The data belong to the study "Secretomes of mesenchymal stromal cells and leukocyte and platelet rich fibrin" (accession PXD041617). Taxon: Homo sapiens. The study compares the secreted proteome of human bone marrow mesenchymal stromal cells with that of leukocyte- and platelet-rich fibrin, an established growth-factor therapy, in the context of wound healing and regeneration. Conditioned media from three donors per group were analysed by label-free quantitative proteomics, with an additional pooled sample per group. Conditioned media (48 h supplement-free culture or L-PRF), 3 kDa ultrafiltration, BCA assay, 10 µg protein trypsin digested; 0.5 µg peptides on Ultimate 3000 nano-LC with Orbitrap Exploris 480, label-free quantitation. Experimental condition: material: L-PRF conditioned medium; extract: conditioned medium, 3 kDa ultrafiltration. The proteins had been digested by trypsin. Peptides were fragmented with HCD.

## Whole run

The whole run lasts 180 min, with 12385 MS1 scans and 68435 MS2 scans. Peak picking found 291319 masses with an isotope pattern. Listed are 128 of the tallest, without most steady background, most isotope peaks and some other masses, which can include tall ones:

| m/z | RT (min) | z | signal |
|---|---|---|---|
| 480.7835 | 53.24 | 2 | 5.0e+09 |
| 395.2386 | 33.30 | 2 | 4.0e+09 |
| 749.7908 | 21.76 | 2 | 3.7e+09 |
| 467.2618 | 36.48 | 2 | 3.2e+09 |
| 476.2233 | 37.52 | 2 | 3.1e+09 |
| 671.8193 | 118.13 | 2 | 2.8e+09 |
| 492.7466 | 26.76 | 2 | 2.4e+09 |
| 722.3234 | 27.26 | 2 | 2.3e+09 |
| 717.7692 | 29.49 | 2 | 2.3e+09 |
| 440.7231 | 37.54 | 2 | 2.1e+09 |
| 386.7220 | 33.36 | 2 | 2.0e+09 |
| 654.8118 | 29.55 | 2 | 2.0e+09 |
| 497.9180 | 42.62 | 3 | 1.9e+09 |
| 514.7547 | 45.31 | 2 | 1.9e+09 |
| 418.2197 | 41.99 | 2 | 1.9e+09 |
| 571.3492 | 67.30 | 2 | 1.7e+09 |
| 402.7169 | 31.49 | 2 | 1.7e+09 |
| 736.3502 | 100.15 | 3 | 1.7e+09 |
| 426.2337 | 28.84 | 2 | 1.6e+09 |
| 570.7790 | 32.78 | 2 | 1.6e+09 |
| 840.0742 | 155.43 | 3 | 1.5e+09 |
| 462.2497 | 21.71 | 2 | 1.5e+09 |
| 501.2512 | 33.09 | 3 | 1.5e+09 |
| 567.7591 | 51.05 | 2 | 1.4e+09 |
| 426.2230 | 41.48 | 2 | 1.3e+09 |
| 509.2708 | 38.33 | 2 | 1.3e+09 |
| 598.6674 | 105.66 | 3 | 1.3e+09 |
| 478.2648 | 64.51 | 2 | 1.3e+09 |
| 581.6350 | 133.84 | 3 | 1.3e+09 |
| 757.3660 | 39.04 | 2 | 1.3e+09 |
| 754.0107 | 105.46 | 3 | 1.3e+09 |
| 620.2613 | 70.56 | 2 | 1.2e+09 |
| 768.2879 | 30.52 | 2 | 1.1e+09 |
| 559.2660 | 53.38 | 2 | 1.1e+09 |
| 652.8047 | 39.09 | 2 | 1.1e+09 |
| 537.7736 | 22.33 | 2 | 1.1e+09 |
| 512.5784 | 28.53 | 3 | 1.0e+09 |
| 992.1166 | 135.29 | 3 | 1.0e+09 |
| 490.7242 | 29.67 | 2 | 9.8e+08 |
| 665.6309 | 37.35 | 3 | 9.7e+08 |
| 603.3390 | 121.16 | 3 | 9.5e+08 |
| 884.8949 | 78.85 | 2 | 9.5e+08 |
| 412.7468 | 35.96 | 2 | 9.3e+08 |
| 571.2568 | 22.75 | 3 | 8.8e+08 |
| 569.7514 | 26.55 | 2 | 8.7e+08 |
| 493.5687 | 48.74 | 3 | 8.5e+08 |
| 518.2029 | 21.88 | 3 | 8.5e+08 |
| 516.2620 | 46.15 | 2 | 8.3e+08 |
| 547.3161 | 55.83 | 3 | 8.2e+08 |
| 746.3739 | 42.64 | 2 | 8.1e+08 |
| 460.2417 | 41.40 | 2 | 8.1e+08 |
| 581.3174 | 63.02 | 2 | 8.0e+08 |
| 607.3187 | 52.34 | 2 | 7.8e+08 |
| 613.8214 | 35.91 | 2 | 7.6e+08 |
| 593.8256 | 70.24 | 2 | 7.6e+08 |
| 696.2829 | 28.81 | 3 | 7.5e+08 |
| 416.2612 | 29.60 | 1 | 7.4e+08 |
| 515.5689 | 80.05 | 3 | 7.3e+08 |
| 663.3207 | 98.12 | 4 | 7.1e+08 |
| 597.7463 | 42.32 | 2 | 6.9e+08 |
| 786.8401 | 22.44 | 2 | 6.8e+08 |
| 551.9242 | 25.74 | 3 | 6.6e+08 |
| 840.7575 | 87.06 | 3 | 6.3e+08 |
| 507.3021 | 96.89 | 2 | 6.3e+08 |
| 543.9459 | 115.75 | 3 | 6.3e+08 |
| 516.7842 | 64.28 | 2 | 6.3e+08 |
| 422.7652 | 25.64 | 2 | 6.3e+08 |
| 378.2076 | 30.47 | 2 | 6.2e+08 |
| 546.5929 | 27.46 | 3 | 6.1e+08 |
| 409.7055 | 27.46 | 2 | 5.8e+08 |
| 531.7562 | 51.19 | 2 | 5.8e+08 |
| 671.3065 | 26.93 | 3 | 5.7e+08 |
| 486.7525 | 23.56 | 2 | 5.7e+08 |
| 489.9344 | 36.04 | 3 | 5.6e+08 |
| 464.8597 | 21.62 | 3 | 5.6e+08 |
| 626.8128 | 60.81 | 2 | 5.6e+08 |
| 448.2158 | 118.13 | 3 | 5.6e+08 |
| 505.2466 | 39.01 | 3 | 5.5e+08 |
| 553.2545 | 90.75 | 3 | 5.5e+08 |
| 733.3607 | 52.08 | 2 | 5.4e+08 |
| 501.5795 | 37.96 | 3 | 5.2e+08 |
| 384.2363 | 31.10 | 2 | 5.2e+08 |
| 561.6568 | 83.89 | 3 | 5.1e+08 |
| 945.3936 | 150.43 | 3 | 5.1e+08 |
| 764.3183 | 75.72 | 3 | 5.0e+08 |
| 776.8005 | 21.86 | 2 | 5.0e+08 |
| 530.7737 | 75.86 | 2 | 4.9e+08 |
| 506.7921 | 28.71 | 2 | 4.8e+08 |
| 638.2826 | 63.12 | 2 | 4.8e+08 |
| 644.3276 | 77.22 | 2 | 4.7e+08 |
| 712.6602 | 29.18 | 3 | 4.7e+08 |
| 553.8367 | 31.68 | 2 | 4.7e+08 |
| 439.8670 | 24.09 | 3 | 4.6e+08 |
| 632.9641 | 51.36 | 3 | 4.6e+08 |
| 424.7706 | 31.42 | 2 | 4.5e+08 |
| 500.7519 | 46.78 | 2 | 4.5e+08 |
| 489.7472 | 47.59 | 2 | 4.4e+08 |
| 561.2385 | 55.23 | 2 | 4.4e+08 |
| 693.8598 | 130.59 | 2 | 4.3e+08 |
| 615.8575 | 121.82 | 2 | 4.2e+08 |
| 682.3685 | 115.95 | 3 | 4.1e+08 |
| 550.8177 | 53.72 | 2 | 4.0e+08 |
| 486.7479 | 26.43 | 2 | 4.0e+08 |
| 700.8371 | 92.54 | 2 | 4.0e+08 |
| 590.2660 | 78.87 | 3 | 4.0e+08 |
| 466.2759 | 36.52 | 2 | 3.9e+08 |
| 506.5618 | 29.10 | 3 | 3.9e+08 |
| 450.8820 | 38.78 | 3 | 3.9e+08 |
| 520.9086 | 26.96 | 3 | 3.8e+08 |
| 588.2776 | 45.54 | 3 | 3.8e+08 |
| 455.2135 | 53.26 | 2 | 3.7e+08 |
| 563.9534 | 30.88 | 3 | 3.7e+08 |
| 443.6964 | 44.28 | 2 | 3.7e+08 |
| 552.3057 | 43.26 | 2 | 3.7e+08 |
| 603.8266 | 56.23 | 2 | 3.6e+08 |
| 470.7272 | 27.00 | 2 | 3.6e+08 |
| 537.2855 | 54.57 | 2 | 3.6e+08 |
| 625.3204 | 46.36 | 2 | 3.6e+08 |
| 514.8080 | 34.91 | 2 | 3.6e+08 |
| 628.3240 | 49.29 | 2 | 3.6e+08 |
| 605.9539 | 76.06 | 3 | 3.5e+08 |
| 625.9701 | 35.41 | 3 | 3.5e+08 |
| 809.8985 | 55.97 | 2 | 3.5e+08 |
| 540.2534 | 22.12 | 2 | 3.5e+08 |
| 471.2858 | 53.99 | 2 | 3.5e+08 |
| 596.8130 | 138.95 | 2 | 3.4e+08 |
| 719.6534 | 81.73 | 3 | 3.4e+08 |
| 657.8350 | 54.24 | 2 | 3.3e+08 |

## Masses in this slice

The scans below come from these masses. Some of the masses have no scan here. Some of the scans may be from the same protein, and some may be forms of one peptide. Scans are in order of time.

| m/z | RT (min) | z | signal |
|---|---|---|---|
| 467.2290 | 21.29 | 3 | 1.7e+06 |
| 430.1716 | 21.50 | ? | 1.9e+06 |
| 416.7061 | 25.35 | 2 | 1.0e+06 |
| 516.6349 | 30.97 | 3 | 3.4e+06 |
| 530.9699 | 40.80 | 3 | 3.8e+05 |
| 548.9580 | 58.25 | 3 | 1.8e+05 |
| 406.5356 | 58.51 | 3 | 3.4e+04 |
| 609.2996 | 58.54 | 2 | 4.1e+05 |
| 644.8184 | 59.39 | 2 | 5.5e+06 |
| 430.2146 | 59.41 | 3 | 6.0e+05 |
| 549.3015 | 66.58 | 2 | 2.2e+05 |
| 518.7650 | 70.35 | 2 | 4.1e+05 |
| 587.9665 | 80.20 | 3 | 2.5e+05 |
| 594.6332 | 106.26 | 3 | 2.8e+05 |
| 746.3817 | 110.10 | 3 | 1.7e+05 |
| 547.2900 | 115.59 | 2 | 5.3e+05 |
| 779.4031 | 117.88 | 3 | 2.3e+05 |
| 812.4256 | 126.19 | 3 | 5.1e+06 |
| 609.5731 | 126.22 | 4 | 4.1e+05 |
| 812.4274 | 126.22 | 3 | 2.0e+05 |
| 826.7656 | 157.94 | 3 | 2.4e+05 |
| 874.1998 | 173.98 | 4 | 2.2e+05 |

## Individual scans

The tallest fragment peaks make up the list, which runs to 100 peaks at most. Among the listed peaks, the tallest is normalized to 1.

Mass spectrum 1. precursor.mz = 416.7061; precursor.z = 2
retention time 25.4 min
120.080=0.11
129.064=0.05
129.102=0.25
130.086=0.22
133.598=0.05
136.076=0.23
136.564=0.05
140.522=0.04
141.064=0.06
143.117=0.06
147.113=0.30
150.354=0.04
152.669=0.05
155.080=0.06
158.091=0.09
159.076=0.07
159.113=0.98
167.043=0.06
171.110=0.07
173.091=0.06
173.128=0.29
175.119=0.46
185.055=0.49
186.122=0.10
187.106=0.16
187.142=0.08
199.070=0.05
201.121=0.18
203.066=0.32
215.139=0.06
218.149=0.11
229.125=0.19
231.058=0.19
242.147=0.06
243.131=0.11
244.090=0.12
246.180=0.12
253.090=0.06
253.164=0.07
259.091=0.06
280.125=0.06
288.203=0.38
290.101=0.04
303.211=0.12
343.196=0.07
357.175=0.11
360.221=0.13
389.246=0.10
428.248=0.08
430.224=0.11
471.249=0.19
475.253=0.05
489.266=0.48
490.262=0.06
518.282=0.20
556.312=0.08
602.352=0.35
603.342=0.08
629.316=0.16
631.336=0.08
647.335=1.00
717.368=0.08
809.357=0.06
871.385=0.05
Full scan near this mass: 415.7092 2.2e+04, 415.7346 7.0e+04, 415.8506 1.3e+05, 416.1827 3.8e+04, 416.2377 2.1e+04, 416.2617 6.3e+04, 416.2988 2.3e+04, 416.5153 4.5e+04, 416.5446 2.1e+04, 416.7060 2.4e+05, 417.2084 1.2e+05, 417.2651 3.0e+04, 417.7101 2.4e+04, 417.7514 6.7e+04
Possible identities:
1. DDLENVK (probable)
Protein: Integrin beta-1 (ITGB1, P05556)
Assigned peaks: 489.266 (y4+) | 602.352 (y5+) | 203.066 (a2+) | 147.113 (y1+) | 129.102 (y1-H2O+) | 130.086 (y1-NH3+) | 231.058 (b2+) | 471.249 (y4-H2O+) | 360.221 (y3+) | 246.180 (y2+) | 357.175 (internal-LEN) | 717.368 (y6+) | 343.196 (y3-NH3+)

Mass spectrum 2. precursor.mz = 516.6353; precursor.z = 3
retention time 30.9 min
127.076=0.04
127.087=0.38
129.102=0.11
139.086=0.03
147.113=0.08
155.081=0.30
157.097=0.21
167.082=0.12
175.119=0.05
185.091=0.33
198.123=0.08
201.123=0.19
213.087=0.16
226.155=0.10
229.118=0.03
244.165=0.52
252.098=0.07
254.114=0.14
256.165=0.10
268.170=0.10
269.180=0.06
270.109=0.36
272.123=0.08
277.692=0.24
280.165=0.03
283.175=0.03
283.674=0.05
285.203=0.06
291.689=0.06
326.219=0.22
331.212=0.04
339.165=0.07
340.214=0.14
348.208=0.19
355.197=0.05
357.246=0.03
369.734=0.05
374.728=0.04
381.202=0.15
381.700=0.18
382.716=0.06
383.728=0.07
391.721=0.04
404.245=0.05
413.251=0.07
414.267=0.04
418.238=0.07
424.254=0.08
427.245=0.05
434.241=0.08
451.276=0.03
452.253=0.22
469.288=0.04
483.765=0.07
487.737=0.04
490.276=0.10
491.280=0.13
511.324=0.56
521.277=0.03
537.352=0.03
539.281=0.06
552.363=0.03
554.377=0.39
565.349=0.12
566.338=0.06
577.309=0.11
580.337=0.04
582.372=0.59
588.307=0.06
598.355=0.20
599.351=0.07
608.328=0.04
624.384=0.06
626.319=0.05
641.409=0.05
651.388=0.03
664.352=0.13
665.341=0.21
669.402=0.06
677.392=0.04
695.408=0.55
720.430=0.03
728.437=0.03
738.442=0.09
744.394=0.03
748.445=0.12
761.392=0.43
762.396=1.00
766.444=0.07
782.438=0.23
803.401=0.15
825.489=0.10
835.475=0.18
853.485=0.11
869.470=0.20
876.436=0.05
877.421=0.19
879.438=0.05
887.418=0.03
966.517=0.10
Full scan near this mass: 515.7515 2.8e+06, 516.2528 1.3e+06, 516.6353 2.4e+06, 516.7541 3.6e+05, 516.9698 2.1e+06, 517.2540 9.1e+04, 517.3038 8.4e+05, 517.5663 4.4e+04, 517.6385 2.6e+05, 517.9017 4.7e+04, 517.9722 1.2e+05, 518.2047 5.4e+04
Possible identities:
1. KRPSLPSSPSPGLPK (secure)
Protein: Transforming growth factor beta-1-induced transcript 1 protein (TGFB1I1, O43294)
Assigned peaks: 582.372 (b5+) | 511.324 (y5+) | 695.408 (y7+) | 244.165 (y2+) | 554.377 (a5+) | 782.438 (y8+) | 598.355 (y6+) | 869.470 (y9+) | 348.208 (y7++) | 835.475 (b8-H2O+) | 340.214 (b6++) | 254.114 (internal-PSS-H2O) | 748.445 (b7-H2O+) | 565.349 (b5-NH3+) | 853.485 (b8+) | 129.102 (y1-H2O+) | 825.489 (a8+) | 966.517 (y10+) | 226.155 (y2-H2O+) | 256.165 (y5++) | 272.123 (internal-PSS) | 147.113 (y1+) | 383.728 (b7++) | 418.238 (b8-H2O++) | 483.765 (y10++) | 339.165 (internal-PSPG) | 766.444 (b7+) | 285.203 (b2+) | 291.689 (b5++) | 382.716 (y8-H2O++) | 427.245 (b8++) | 355.197 (internal-SPGL) | 469.288 (b4+) | 331.212 (b6-H2O++) | 414.267 (y4+) | 580.337 (y6-H2O+) | 391.721 (y8++) | 374.728 (b7-H2O++) | 677.392 (y7-H2O+) | 451.276 (b4-H2O+) | 283.175 (b5-NH3++) | 357.246 (y3+)

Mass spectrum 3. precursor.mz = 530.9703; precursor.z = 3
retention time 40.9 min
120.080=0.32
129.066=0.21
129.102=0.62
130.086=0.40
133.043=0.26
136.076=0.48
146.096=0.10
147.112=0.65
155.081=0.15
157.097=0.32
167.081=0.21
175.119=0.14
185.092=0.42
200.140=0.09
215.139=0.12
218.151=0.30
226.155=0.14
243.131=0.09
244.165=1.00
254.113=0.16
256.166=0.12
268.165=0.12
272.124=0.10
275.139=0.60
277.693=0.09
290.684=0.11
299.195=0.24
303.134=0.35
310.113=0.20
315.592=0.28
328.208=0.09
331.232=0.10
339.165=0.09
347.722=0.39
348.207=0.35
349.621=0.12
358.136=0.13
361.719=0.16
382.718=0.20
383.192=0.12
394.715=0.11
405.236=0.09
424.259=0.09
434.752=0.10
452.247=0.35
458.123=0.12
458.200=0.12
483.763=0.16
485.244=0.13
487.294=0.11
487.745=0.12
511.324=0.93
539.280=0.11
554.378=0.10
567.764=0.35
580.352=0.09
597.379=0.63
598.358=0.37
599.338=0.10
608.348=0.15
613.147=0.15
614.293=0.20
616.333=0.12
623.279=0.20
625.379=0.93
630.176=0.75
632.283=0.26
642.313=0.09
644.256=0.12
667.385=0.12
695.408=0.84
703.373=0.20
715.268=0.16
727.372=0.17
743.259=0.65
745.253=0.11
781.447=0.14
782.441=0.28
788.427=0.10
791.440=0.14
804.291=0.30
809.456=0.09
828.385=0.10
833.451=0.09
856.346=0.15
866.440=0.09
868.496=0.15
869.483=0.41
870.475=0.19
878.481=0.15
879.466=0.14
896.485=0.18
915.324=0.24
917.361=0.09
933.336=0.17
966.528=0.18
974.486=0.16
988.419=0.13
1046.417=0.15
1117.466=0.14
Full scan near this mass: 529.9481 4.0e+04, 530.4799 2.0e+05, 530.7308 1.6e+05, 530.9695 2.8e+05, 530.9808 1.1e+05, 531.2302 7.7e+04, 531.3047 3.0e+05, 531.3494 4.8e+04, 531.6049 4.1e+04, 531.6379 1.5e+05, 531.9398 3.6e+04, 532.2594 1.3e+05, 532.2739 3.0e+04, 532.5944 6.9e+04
Compared with scan 2, the neutral mass is about 43.00 Da heavier. The peaks in common include that scan's y5++, y6+, y7+, y7++, y8+, y9+, y10+ and y10++. Shifted by that mass, divided by the ion's charge: scan 2's b2+ to 328.208, b5+ to 625.379, b6++ to 361.719, b7+ to 809.456, b7++ to 405.236.
Possible identities:
1. [Carbamyl]-KRPSLPSSPSPGLPK (favoured)
2. K[Carbamyl]RPSLPSSPSPGLPK (outside chance)
The peaks do not settle the modification site.
Protein: Transforming growth factor beta-1-induced transcript 1 protein (TGFB1I1, O43294)
Assigned peaks for the leading candidate: 244.165 (y2+) | 625.379 (b5+) | 511.324 (y5+) | 695.408 (y7+) | 147.112 (y1+) | 597.379 (a5+) | 129.102 (y1-H2O+) | 869.483 (y9+) | 130.086 (y1-NH3+) | 598.358 (y6+) | 452.247 (internal-PSPGL) | 348.207 (y7++) | 782.441 (y8+) | 382.718 (y8-H2O++) | 896.485 (b8+) | 966.528 (y10+) | 254.113 (internal-PSS-H2O) | 361.719 (b6++) | 483.763 (y10++) | 878.481 (b8-H2O+) | 608.348 (b5-NH3+) | 868.496 (a8+) | 879.466 (b8-NH3+) | 791.440 (b7-H2O+) | 226.155 (y2-H2O+) | 268.165 (internal-PGL) | 256.166 (y5++) | 272.124 (internal-PSS) | 328.208 (b2+) | 809.456 (b7+) | 580.352 (y6-H2O+) | 339.165 (internal-PSPG) | 405.236 (b7++)

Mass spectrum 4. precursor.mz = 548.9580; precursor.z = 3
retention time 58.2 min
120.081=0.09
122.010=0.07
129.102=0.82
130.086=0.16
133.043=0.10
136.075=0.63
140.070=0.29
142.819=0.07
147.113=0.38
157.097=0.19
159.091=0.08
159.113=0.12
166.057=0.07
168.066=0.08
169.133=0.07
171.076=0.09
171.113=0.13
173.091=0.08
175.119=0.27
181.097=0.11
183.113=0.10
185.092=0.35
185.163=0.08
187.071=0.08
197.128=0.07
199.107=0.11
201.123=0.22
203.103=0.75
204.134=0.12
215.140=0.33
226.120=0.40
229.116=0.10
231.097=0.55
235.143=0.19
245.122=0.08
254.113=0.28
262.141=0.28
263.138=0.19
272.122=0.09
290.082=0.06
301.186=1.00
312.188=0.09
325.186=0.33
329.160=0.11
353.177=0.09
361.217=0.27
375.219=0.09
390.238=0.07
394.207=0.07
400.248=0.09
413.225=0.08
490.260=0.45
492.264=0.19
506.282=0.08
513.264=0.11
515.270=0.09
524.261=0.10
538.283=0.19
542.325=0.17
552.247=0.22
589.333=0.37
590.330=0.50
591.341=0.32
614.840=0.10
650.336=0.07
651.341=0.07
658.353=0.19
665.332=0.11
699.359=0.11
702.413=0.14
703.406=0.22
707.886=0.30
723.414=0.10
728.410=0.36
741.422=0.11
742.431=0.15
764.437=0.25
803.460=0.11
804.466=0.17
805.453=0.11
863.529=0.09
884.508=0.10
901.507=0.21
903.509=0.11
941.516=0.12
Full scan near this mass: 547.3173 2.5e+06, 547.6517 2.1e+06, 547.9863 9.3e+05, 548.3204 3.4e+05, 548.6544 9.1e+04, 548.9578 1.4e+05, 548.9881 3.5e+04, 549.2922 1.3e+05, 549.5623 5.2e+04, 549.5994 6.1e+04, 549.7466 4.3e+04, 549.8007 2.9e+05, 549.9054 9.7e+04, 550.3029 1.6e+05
Possible identities:
1. TEVSNNHVLIYLDK (probable)
Protein: Alpha-2-macroglobulin (A2M, Q7SIH1, Bos taurus), a common contaminant
Assigned peaks: 129.102 (y1-H2O+) | 203.103 (a2+) | 136.075 (immonium Y) | 231.097 (b2+) | 147.113 (y1+) | 707.886 (y12++) | 262.141 (y2+) | 658.353 (y11++) | 538.283 (y4+) | 130.086 (y1-NH3+) | 614.840 (y10++) | 375.219 (y3+) | 863.529 (y7+) | 390.238 (internal-LIY)

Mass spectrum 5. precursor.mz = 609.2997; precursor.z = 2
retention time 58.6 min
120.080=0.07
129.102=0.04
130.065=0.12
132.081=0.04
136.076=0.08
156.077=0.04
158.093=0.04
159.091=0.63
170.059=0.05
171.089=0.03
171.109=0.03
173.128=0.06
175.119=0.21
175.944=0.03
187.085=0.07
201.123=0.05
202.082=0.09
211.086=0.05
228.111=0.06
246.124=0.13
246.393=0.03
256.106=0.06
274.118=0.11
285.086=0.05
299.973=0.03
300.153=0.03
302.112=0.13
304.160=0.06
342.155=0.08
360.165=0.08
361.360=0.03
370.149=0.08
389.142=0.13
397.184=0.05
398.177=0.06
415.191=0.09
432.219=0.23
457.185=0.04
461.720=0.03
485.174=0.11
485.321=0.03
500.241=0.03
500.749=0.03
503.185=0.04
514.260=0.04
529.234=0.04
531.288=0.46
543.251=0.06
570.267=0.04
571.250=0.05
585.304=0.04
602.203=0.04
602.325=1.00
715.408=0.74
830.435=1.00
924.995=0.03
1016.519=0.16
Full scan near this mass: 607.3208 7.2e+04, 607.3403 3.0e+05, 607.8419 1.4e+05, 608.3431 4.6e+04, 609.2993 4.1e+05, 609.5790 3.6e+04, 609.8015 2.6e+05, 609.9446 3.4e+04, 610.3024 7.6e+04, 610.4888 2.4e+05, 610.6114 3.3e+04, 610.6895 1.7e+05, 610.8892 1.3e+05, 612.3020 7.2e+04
Possible identities:
1. GGSWDLAVQER (secure)
Protein: Carboxypeptidase N subunit 2 (CPN2, P22792)
Assigned peaks: 602.325 (y5+) | 830.435 (y7+) | 715.408 (y6+) | 159.091 (immonium W) | 531.288 (y4+) | 432.219 (y3+) | 175.119 (y1+) | 1016.519 (y8+) | 302.112 (internal-WD) | 246.124 (internal-SW-CO) | 389.142 (internal-SWD) | 485.174 (b5-H2O+) | 274.118 (internal-SW) | 415.191 (y3-NH3+) | 202.082 (b3+) | 370.149 (b4-H2O+) | 304.160 (y2+) | 256.106 (internal-SW-H2O) | 585.304 (y5-NH3+) | 158.093 (y1-NH3+) | 514.260 (y4-NH3+) | 503.185 (b5+) | 300.153 (internal-DLA)

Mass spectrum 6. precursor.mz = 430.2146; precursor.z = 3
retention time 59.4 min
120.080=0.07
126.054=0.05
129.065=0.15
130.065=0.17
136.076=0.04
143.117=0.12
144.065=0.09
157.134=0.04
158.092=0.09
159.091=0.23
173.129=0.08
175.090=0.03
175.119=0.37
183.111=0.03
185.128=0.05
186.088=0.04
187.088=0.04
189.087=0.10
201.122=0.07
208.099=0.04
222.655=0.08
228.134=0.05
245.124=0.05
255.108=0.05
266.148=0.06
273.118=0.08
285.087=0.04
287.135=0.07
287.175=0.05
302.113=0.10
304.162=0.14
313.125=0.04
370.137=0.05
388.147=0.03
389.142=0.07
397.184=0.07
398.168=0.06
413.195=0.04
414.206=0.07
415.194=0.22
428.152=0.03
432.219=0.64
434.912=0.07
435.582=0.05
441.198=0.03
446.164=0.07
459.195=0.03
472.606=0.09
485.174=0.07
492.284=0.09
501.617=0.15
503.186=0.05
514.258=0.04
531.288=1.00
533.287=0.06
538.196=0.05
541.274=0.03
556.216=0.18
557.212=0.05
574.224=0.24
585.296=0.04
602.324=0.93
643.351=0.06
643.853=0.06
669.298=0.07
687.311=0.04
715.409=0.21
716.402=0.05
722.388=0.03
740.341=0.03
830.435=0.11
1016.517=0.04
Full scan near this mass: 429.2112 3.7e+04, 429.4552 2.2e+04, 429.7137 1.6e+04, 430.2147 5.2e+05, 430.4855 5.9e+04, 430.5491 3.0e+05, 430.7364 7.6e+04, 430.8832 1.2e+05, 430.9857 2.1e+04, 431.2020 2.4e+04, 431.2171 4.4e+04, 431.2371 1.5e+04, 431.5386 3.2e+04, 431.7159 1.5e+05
Against scan 5, this peptide measures about 71.04 Da heavier. The peaks in common include scan 5's y1+, y2+, y3+, y4+, y5+, y6+, y7+ and y8+. Moved by the same mass: that scan's b3+ to 273.118 (b4+ here), b5+ to 574.224 (b6+ here).
Possible identities:
1. AGGSWDLAVQER (secure)
Protein: Carboxypeptidase N subunit 2 (CPN2, P22792)
Assigned peaks: 531.288 (y4+) | 602.324 (y5+) | 432.219 (y3+) | 175.119 (y1+) | 574.224 (b6+) | 159.091 (immonium W) | 415.194 (y3-NH3+) | 715.409 (y6+) | 556.216 (b6-H2O+) | 129.065 (b2+) | 304.162 (y2+) | 830.435 (y7+) | 302.113 (internal-WD) | 158.092 (a3+) | 273.118 (b4+) | 287.135 (y2-NH3+) | 446.164 (internal-GSWD) | 669.298 (b7-H2O+) | 414.206 (y3-H2O+) | 389.142 (internal-SWD) | 266.148 (y4++) | 255.108 (b4-H2O+) | 228.134 (internal-VQ) | 185.128 (internal-LA) | 245.124 (a4+) | 687.311 (b7+) | 1016.517 (y8+) | 514.258 (y4-NH3+) | 208.099 (y3-NH3++) | 186.088 (b3+) | 585.296 (y5-NH3+) | 157.134 (internal-LA-CO) | 740.341 (b8-H2O+) | 459.195 (b5+)

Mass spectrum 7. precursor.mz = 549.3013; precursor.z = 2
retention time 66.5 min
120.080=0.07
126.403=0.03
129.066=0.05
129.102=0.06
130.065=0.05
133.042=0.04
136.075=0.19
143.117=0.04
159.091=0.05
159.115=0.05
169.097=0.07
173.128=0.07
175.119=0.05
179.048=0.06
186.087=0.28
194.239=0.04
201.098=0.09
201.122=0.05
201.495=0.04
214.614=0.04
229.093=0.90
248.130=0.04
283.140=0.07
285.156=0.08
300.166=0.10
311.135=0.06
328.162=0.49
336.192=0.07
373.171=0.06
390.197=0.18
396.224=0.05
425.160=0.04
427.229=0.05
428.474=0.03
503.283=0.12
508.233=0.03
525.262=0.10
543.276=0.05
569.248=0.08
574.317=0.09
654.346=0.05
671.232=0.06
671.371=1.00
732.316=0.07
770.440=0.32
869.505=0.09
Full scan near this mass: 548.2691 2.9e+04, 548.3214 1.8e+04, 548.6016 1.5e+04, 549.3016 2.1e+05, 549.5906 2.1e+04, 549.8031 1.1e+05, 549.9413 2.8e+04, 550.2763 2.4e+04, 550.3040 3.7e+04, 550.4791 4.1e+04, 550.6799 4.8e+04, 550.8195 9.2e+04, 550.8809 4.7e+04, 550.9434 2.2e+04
Possible identities:
1. [Carbamyl]-GQVVPALNEK (probable)
Protein: Carboxypeptidase N subunit 2 (CPN2, P22792)
Assigned peaks: 671.371 (y6+) | 229.093 (b2+) | 328.162 (b3+) | 770.440 (y7+) | 390.197 (y3+) | 503.283 (y4+) | 300.166 (a3+) | 574.317 (y5+) | 869.505 (y8+) | 201.098 (a2+) | 169.097 (internal-PA) | 336.192 (y6++) | 129.102 (y1-H2O+) | 311.135 (b3-NH3+) | 373.171 (y3-NH3+) | 427.229 (b4+) | 396.224 (internal-PALN) | 654.346 (y6-NH3+)

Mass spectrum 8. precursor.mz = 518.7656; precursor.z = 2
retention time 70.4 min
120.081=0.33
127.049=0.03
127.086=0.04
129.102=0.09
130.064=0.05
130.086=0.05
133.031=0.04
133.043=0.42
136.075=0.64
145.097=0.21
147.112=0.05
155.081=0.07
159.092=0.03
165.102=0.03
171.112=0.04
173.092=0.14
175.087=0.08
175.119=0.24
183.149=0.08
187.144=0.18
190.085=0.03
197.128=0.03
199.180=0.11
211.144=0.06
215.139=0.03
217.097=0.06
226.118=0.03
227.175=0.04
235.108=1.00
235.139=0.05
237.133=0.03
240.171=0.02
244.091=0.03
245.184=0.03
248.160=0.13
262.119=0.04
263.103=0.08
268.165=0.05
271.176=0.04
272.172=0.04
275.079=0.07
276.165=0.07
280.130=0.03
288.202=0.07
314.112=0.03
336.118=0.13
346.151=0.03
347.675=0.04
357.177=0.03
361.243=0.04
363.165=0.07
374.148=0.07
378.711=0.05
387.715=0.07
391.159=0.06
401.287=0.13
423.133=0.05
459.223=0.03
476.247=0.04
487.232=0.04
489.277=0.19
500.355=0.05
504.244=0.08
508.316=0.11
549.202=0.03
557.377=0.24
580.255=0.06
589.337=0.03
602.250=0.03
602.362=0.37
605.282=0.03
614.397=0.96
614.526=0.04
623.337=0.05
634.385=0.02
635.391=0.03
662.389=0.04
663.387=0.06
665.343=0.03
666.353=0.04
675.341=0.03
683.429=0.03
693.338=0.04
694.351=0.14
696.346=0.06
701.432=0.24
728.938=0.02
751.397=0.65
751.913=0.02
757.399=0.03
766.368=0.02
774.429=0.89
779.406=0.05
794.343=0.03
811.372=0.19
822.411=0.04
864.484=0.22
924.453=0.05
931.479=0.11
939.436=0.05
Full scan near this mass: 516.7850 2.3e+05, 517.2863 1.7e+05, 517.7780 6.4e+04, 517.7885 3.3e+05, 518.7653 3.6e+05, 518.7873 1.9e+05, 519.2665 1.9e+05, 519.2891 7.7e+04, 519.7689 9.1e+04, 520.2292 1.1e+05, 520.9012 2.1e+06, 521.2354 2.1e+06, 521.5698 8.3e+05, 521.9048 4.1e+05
Possible identities:
1. DFC[Carbamidomethyl]GGVIIR (secure)
Protein: Vitamin K-dependent protein Z (PROZ, P22891)
Assigned peaks: 235.108 (a2+) | 614.397 (y6+) | 774.429 (y7+) | 133.043 (immonium C(cam)) | 120.081 (immonium F) | 175.119 (y1+) | 557.377 (y5+) | 401.287 (y3+) | 263.103 (b2+) | 288.202 (y2+) | 374.148 (internal-C[Carbamidomethyl]GGV) | 387.715 (y7++) | 275.079 (internal-C[Carbamidomethyl]GG) | 500.355 (y4+) | 423.133 (b3+) | 271.176 (y2-NH3+) | 757.399 (y7-NH3+)

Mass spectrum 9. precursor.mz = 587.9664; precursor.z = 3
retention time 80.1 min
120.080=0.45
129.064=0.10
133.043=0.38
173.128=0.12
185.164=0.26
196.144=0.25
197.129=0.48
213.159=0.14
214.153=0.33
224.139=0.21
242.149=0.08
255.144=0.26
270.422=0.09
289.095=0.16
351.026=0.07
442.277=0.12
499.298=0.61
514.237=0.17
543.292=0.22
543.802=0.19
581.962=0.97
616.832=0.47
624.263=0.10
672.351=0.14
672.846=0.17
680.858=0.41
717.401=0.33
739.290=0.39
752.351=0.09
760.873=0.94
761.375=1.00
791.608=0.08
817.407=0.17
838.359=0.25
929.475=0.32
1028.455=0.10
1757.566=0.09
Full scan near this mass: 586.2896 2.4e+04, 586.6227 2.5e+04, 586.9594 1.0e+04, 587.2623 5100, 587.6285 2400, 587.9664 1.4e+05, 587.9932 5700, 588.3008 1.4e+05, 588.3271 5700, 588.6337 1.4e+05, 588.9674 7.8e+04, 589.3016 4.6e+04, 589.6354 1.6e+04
Possible identities:
1. QLC[Carbamidomethyl]QFRPDAFGGLPR (secure)
Protein: Carboxypeptidase N subunit 2 (CPN2, P22792)
Assigned peaks: 761.375 (y13++ isotope) | 581.962 (precursor-H2O+++) | 760.873 (y13++) | 499.298 (y5+) | 616.832 (y11++) | 120.080 (immonium F) | 680.858 (y12++) | 133.043 (immonium C(cam)) | 214.153 (a2+) | 717.401 (y7+) | 929.475 (y9+) | 255.144 (y2-NH3+) | 543.292 (y10++) | 224.139 (b2-H2O+) | 672.846 (y12-NH3++ isotope) | 817.407 (y14++) | 514.237 (b8-H2O++) | 289.095 (internal-C[Carbamidomethyl]Q) | 672.351 (y12-NH3++) | 442.277 (y4+) | 1028.455 (b8-NH3+) | 752.351 (y13-NH3++) | 242.149 (b2+)

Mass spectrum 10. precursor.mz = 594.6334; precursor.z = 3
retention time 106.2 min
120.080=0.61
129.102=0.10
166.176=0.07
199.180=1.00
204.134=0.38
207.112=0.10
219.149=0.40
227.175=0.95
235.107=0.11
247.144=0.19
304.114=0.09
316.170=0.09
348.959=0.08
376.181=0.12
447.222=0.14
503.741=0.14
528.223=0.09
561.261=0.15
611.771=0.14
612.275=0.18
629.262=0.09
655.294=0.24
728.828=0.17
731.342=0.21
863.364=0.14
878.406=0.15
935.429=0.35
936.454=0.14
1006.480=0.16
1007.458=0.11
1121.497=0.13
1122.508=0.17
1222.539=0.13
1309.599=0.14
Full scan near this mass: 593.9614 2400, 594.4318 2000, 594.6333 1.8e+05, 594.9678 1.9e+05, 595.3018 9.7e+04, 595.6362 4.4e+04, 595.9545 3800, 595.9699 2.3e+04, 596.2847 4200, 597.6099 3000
Possible identities:
1. LLVFSTDAGFHFAGDGK (secure)
Protein: Integrin beta-1 (ITGB1, P05556)
Assigned peaks: 199.180 (a2+) | 227.175 (b2+) | 120.080 (immonium F) | 219.149 (internal-VF-CO) | 204.134 (y2+) | 935.429 (y9+) | 655.294 (y13++) | 731.342 (y7+) | 247.144 (internal-VF) | 612.275 (y12++ isotope) | 1122.508 (y11+ isotope) | 728.828 (y14++) | 1006.480 (y10+) | 878.406 (y8+) | 561.261 (y11++) | 503.741 (y10++) | 447.222 (y5+) | 611.771 (y12++) | 1309.599 (y13+) | 1121.497 (y11+) | 1222.539 (y12+) | 376.181 (y4+) | 235.107 (internal-FS) | 207.112 (internal-FS-CO) | 129.102 (y1-H2O+) | 304.114 (internal-STD)

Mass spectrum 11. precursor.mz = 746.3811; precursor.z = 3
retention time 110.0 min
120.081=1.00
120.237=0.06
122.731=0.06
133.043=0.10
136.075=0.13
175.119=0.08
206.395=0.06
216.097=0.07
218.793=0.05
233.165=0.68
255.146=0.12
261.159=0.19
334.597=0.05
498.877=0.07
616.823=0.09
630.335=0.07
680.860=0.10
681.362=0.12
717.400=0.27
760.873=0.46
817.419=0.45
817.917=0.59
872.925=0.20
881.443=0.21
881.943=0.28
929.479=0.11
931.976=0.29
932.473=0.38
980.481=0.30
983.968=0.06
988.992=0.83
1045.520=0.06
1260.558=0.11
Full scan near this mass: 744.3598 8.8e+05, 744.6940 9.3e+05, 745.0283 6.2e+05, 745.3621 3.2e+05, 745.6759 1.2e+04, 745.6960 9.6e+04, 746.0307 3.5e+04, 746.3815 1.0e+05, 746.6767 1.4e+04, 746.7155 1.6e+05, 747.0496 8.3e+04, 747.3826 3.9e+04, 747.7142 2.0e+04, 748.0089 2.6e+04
Against scan 9, the neutral mass is about 475.24 Da heavier. Recurring here: that scan's y9+, y11++, y12++ and y14++. Shifted by that mass: that scan's b2+ to 717.400 (b6+ here).
Possible identities:
1. FLNTQLC[Carbamidomethyl]QFRPDAFGGLPR (secure)
Protein: Carboxypeptidase N subunit 2 (CPN2, P22792)
Assigned peaks: 120.081 (immonium F) | 988.992 (y17++) | 233.165 (a2+) | 817.917 (y14++ isotope) | 760.873 (b12++) | 817.419 (y14++) | 932.473 (y16++ isotope) | 980.481 (y17-NH3++) | 931.976 (y16++) | 881.943 (y15++ isotope) | 717.400 (b6+) | 881.443 (y15++) | 872.925 (y15-NH3++) | 261.159 (b2+) | 255.146 (y2-NH3+) | 681.362 (y12++ isotope) | 929.479 (y9+) | 680.860 (y12++) | 133.043 (immonium C(cam)) | 616.823 (y11++) | 175.119 (y1+) | 216.097 (internal-NT) | 1045.520 (y18++)

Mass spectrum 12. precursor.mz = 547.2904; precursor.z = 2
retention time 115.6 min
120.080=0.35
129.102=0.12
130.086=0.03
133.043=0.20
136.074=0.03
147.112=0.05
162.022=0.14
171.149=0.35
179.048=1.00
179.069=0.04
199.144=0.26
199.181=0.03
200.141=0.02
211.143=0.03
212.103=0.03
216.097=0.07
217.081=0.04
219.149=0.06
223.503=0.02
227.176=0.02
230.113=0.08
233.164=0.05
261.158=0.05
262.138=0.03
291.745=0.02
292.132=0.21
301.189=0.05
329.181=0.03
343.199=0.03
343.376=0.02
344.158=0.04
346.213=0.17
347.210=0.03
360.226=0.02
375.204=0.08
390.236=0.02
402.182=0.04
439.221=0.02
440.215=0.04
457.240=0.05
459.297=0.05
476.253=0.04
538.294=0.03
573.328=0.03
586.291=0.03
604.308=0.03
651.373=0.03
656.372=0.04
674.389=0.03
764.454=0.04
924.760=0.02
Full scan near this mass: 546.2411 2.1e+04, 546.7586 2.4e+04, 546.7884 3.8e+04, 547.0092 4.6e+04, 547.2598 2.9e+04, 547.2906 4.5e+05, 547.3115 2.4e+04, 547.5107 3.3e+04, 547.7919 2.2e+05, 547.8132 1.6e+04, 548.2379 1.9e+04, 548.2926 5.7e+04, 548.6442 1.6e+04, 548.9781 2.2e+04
Possible identities:
1. VVFLNTQLC[Carbamidomethyl] (secure)
Protein: Carboxypeptidase N subunit 2 (CPN2, P22792)
Assigned peaks: 179.048 (y1+) | 171.149 (a2+) | 120.080 (immonium F) | 199.144 (b2+) | 292.132 (y2+) | 133.043 (immonium C(cam)) | 346.213 (b3+) | 230.113 (internal-TQ) | 375.204 (internal-FLN) | 216.097 (internal-NT) | 233.164 (internal-FL-CO) | 457.240 (internal-LNTQ) | 261.158 (internal-FL) | 459.297 (b4+) | 344.158 (internal-NTQ) | 656.372 (b6-H2O+) | 476.253 (internal-FLNT) | 402.182 (y3-H2O+) | 329.181 (internal-LNT) | 674.389 (b6+) | 212.103 (internal-TQ-H2O) | 343.199 (internal-TQL) | 360.226 (internal-VFL)

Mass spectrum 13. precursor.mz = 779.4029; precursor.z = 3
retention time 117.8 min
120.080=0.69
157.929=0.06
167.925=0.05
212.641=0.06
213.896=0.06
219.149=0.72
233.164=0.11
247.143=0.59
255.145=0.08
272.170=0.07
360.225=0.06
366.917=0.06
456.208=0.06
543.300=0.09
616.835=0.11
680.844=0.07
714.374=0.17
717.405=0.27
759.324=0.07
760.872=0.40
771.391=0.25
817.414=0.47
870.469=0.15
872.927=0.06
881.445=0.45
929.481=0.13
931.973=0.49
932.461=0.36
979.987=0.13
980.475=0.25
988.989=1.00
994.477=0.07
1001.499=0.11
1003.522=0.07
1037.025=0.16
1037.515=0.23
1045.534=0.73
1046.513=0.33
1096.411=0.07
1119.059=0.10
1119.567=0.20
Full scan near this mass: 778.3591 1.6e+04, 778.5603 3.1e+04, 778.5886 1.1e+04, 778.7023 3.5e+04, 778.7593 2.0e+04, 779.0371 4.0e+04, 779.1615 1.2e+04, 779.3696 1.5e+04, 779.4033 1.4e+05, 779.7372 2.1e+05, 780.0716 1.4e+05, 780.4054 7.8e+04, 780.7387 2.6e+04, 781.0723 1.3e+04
Against scan 11, this peptide measures about 99.07 Da heavier. Recurring here: scan 11's y9+, y11++, y14++, y15++, y16++, y17++ and y18++. Moved by the same mass: that scan's b2+ to 360.225 (b3+ here).
Possible identities:
1. VFLNTQLC[Carbamidomethyl]QFRPDAFGGLPR (secure)
Protein: Carboxypeptidase N subunit 2 (CPN2, P22792)
Assigned peaks: 988.989 (y17++) | 1045.534 (y18++) | 219.149 (a2+) | 120.080 (immonium F) | 247.143 (b2+) | 931.973 (y16++) | 817.414 (y14++) | 881.445 (y15++) | 760.872 (y13++) | 717.405 (y7+) | 980.475 (y17-NH3++) | 1119.567 (y19++ isotope) | 1037.025 (y18-NH3++) | 929.481 (y9+) | 979.987 (y17-H2O++) | 616.835 (y11++) | 1119.059 (y19++) | 543.300 (y10++) | 255.145 (y2-NH3+) | 272.170 (y2+) | 872.927 (y15-NH3++) | 360.225 (b3+)

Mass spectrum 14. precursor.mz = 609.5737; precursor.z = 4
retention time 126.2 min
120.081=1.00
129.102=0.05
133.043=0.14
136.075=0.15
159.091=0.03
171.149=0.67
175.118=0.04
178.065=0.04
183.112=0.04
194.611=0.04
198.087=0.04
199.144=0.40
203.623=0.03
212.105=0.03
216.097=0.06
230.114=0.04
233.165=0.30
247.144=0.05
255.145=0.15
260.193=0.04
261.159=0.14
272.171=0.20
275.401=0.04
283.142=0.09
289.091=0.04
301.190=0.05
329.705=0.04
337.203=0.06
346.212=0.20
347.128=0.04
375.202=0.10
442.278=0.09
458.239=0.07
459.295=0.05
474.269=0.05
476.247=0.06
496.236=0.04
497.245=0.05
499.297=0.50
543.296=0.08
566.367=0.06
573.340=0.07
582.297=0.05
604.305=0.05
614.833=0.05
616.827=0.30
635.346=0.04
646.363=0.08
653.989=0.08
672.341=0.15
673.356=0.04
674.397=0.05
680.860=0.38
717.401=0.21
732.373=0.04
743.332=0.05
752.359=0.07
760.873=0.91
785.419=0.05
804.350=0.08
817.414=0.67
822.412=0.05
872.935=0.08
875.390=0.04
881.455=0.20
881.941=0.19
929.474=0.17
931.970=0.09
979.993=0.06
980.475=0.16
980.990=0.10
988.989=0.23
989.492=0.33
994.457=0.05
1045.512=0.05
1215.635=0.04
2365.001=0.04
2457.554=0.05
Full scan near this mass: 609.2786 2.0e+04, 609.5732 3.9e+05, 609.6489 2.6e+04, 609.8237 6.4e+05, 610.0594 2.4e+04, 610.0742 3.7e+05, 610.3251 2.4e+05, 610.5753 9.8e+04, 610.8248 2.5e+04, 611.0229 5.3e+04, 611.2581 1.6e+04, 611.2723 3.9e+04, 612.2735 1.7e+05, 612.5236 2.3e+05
Relative to scan 13, this peptide measures about 99.08 Da heavier. The peaks in common include scan 13's y9+, y10++, y11++, y13++, y14++, y15++, y16++ and y17++. Shifted by that mass: scan 13's b2+ to 346.212 (b3+ here), b3+ to 459.295 (b4+ here).
Possible identities:
1. VVFLNTQLC[Carbamidomethyl]QFRPDAFGGLPR (secure)
Protein: Carboxypeptidase N subunit 2 (CPN2, P22792)
Assigned peaks: 120.081 (immonium F) | 760.873 (y13++) | 171.149 (a2+) | 817.414 (y14++) | 499.297 (y5+) | 199.144 (b2+) | 680.860 (y12++) | 989.492 (y17++ isotope) | 616.827 (y11++) | 233.165 (internal-FL-CO) | 988.989 (y17++) | 717.401 (y7+) | 272.171 (y2+) | 881.455 (y15++) | 346.212 (b3+) | 929.474 (y9+) | 980.475 (y17-NH3++) | 255.145 (y2-NH3+) | 672.341 (y12-NH3++) | 133.043 (immonium C(cam)) | 261.159 (internal-FL) | 375.202 (internal-FLN) | 931.970 (y16++) | 442.278 (y4+) | 872.935 (y15-NH3++) | 646.363 (y6+) | 543.296 (y10++) | 752.359 (y13-NH3++) | 573.340 (b5+) | 476.247 (internal-FLNT) | 216.097 (internal-NT) | 979.993 (y17-H2O++) | 785.419 (b7-NH3+) | 474.269 (internal-VFLN) | 674.397 (b6+) | 459.295 (b4+) | 247.144 (internal-VF) | 175.118 (y1+) | 230.114 (internal-TQ) | 1215.635 (y11-NH3+) | 198.087 (internal-NT-H2O)

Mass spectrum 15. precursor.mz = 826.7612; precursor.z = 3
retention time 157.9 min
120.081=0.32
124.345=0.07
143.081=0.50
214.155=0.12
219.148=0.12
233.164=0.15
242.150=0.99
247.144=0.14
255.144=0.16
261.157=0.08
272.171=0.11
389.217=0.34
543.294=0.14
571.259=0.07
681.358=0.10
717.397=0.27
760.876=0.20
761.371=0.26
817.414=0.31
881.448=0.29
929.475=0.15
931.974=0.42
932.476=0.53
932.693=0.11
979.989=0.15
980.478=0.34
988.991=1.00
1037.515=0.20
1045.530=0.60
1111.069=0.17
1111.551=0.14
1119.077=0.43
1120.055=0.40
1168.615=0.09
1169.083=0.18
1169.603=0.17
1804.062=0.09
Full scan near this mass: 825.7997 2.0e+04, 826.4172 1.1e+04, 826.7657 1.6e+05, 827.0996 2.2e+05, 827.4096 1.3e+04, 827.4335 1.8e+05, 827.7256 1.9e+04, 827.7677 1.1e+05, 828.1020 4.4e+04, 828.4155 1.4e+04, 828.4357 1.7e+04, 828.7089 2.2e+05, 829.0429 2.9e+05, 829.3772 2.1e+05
Relative to scan 14, this peptide measures about 43.00 Da heavier. The peaks in common include scan 14's y2+, y9+, y10++, y13++, y14++, y16++ and y17++. Shifted by that mass: scan 14's b3+ to 389.217, b6+ to 717.397.
Possible identities:
1. [Carbamyl]-VVFLNTQLC[Carbamidomethyl]QFRPDAFGGLPR (probable)
Protein: Carboxypeptidase N subunit 2 (CPN2, P22792)
Assigned peaks: 988.991 (y17++) | 242.150 (b2+) | 1045.530 (y18++) | 932.476 (y16++ isotope) | 143.081 (b1+) | 1119.077 (y19++) | 931.974 (y16++) | 980.478 (y17-NH3++) | 389.217 (b3+) | 120.081 (immonium F) | 817.414 (y14++) | 881.448 (b14++) | 717.397 (b6+) | 761.371 (y13++ isotope) | 760.876 (y13++) | 255.144 (y2-NH3+) | 929.475 (y9+) | 979.989 (y17-H2O++) | 233.164 (internal-FL-CO) | 543.294 (y10++) | 247.144 (internal-VF) | 214.155 (a2+) | 219.148 (internal-VF-CO) | 272.171 (y2+) | 1168.615 (y20++) | 261.157 (internal-FL)

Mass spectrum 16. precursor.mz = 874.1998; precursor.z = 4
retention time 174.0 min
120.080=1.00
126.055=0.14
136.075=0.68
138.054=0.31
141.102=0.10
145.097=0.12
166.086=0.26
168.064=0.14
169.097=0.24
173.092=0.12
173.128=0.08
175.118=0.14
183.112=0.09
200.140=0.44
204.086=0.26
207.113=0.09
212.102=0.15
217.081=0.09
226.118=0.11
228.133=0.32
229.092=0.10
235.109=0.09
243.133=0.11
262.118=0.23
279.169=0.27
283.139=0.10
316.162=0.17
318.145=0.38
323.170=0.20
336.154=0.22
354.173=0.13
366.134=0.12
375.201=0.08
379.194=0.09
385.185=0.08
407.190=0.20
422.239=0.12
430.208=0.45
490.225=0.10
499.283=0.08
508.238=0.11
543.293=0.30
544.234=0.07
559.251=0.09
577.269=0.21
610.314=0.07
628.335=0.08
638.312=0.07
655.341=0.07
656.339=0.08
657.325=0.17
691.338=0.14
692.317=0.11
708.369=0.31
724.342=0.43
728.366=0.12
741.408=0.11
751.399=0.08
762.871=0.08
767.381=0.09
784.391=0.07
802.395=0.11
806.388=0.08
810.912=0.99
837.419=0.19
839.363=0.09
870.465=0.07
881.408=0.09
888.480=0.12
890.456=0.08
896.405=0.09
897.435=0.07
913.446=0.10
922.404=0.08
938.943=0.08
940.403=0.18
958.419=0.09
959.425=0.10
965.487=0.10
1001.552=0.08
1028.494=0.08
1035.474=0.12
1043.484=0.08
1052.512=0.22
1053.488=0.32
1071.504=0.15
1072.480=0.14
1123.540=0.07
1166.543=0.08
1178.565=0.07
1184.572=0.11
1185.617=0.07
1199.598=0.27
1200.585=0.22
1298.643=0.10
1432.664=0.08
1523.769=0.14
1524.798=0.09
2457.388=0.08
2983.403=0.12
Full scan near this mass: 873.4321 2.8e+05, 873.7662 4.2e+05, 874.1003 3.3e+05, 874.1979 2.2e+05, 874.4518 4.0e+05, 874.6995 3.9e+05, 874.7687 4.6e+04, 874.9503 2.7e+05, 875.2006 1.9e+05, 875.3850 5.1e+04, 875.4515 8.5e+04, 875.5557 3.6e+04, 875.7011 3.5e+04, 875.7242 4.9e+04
Possible identities:
1. LGSLQELFLDSNNISELPPQVFSQLFC[Carbamidomethyl]LER (secure)
Protein: Carboxypeptidase N subunit 2 (CPN2, P22792)
Assigned peaks: 120.080 (immonium F) | 810.912 (y13++) | 724.342 (y5+) | 1199.598 (y9+) | 1052.512 (y8+) | 577.269 (y4+) | 323.170 (internal-PPQ) | 837.419 (y6+) | 1523.769 (y12+) | 175.118 (y1+) | 888.480 (b8+) | 422.239 (internal-PPQV) | 1035.474 (y8-NH3+) | 741.408 (b7+) | 802.395 (y13-NH3++) | 1298.643 (y10+) | 965.487 (y7+) | 499.283 (b5+) | 375.201 (internal-QVF) | 628.335 (b6+) | 656.339 (internal-PPQVFS) | 1001.552 (b9+) | 870.465 (b8-H2O+) | 610.314 (b6-H2O+) | 1185.617 (b11-H2O+)

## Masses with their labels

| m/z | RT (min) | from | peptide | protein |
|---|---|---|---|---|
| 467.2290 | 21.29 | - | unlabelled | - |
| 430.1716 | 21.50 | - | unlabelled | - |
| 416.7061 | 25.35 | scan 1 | DDLENVK | ITGB1 |
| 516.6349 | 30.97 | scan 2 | KRPSLPSSPSPGLPK | TGFB1I1 |
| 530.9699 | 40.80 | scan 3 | [Carbamyl]-KRPSLPSSPSPGLPK (site uncertain) | TGFB1I1 |
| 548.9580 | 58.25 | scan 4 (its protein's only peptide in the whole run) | TEVSNNHVLIYLDK | A2M of Bos taurus, a contaminant (rests on one peptide) |
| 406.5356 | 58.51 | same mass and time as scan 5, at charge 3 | GGSWDLAVQER | CPN2 |
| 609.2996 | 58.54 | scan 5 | GGSWDLAVQER | CPN2 |
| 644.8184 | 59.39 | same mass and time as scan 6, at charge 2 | AGGSWDLAVQER | CPN2 |
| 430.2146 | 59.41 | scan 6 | AGGSWDLAVQER | CPN2 |
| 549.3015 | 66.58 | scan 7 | [Carbamyl]-GQVVPALNEK | CPN2 |
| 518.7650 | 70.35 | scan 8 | DFC[Carbamidomethyl]GGVIIR | PROZ |
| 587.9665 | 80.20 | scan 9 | QLC[Carbamidomethyl]QFRPDAFGGLPR | CPN2 |
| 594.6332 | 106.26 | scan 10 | LLVFSTDAGFHFAGDGK | ITGB1 |
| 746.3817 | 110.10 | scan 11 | FLNTQLC[Carbamidomethyl]QFRPDAFGGLPR | CPN2 |
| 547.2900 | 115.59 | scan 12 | VVFLNTQLC[Carbamidomethyl] | CPN2 |
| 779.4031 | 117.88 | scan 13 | VFLNTQLC[Carbamidomethyl]QFRPDAFGGLPR | CPN2 |
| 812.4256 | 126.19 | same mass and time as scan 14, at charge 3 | VVFLNTQLC[Carbamidomethyl]QFRPDAFGGLPR | CPN2 |
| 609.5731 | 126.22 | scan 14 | VVFLNTQLC[Carbamidomethyl]QFRPDAFGGLPR | CPN2 |
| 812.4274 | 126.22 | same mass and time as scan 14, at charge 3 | VVFLNTQLC[Carbamidomethyl]QFRPDAFGGLPR | CPN2 |
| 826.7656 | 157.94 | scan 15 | [Carbamyl]-VVFLNTQLC[Carbamidomethyl]QFRPDAFGGLPR | CPN2 |
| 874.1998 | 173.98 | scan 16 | LGSLQELFLDSNNISELPPQVFSQLFC[Carbamidomethyl]LER | CPN2 |

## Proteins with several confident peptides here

- Scans 1 and 10: 2 peptides of Integrin beta-1 (ITGB1, P05556). These scans cover residues 157-163 and 273-289 of its 798 residues.
- Scans 5, 6, 7, 9, 11, 12, 13, 14, 15 and 16: 9 peptides of Carboxypeptidase N subunit 2 (CPN2, P22792). These scans cover residues 78-98, 216-245, 432-441 and 464-475 of its 545 residues.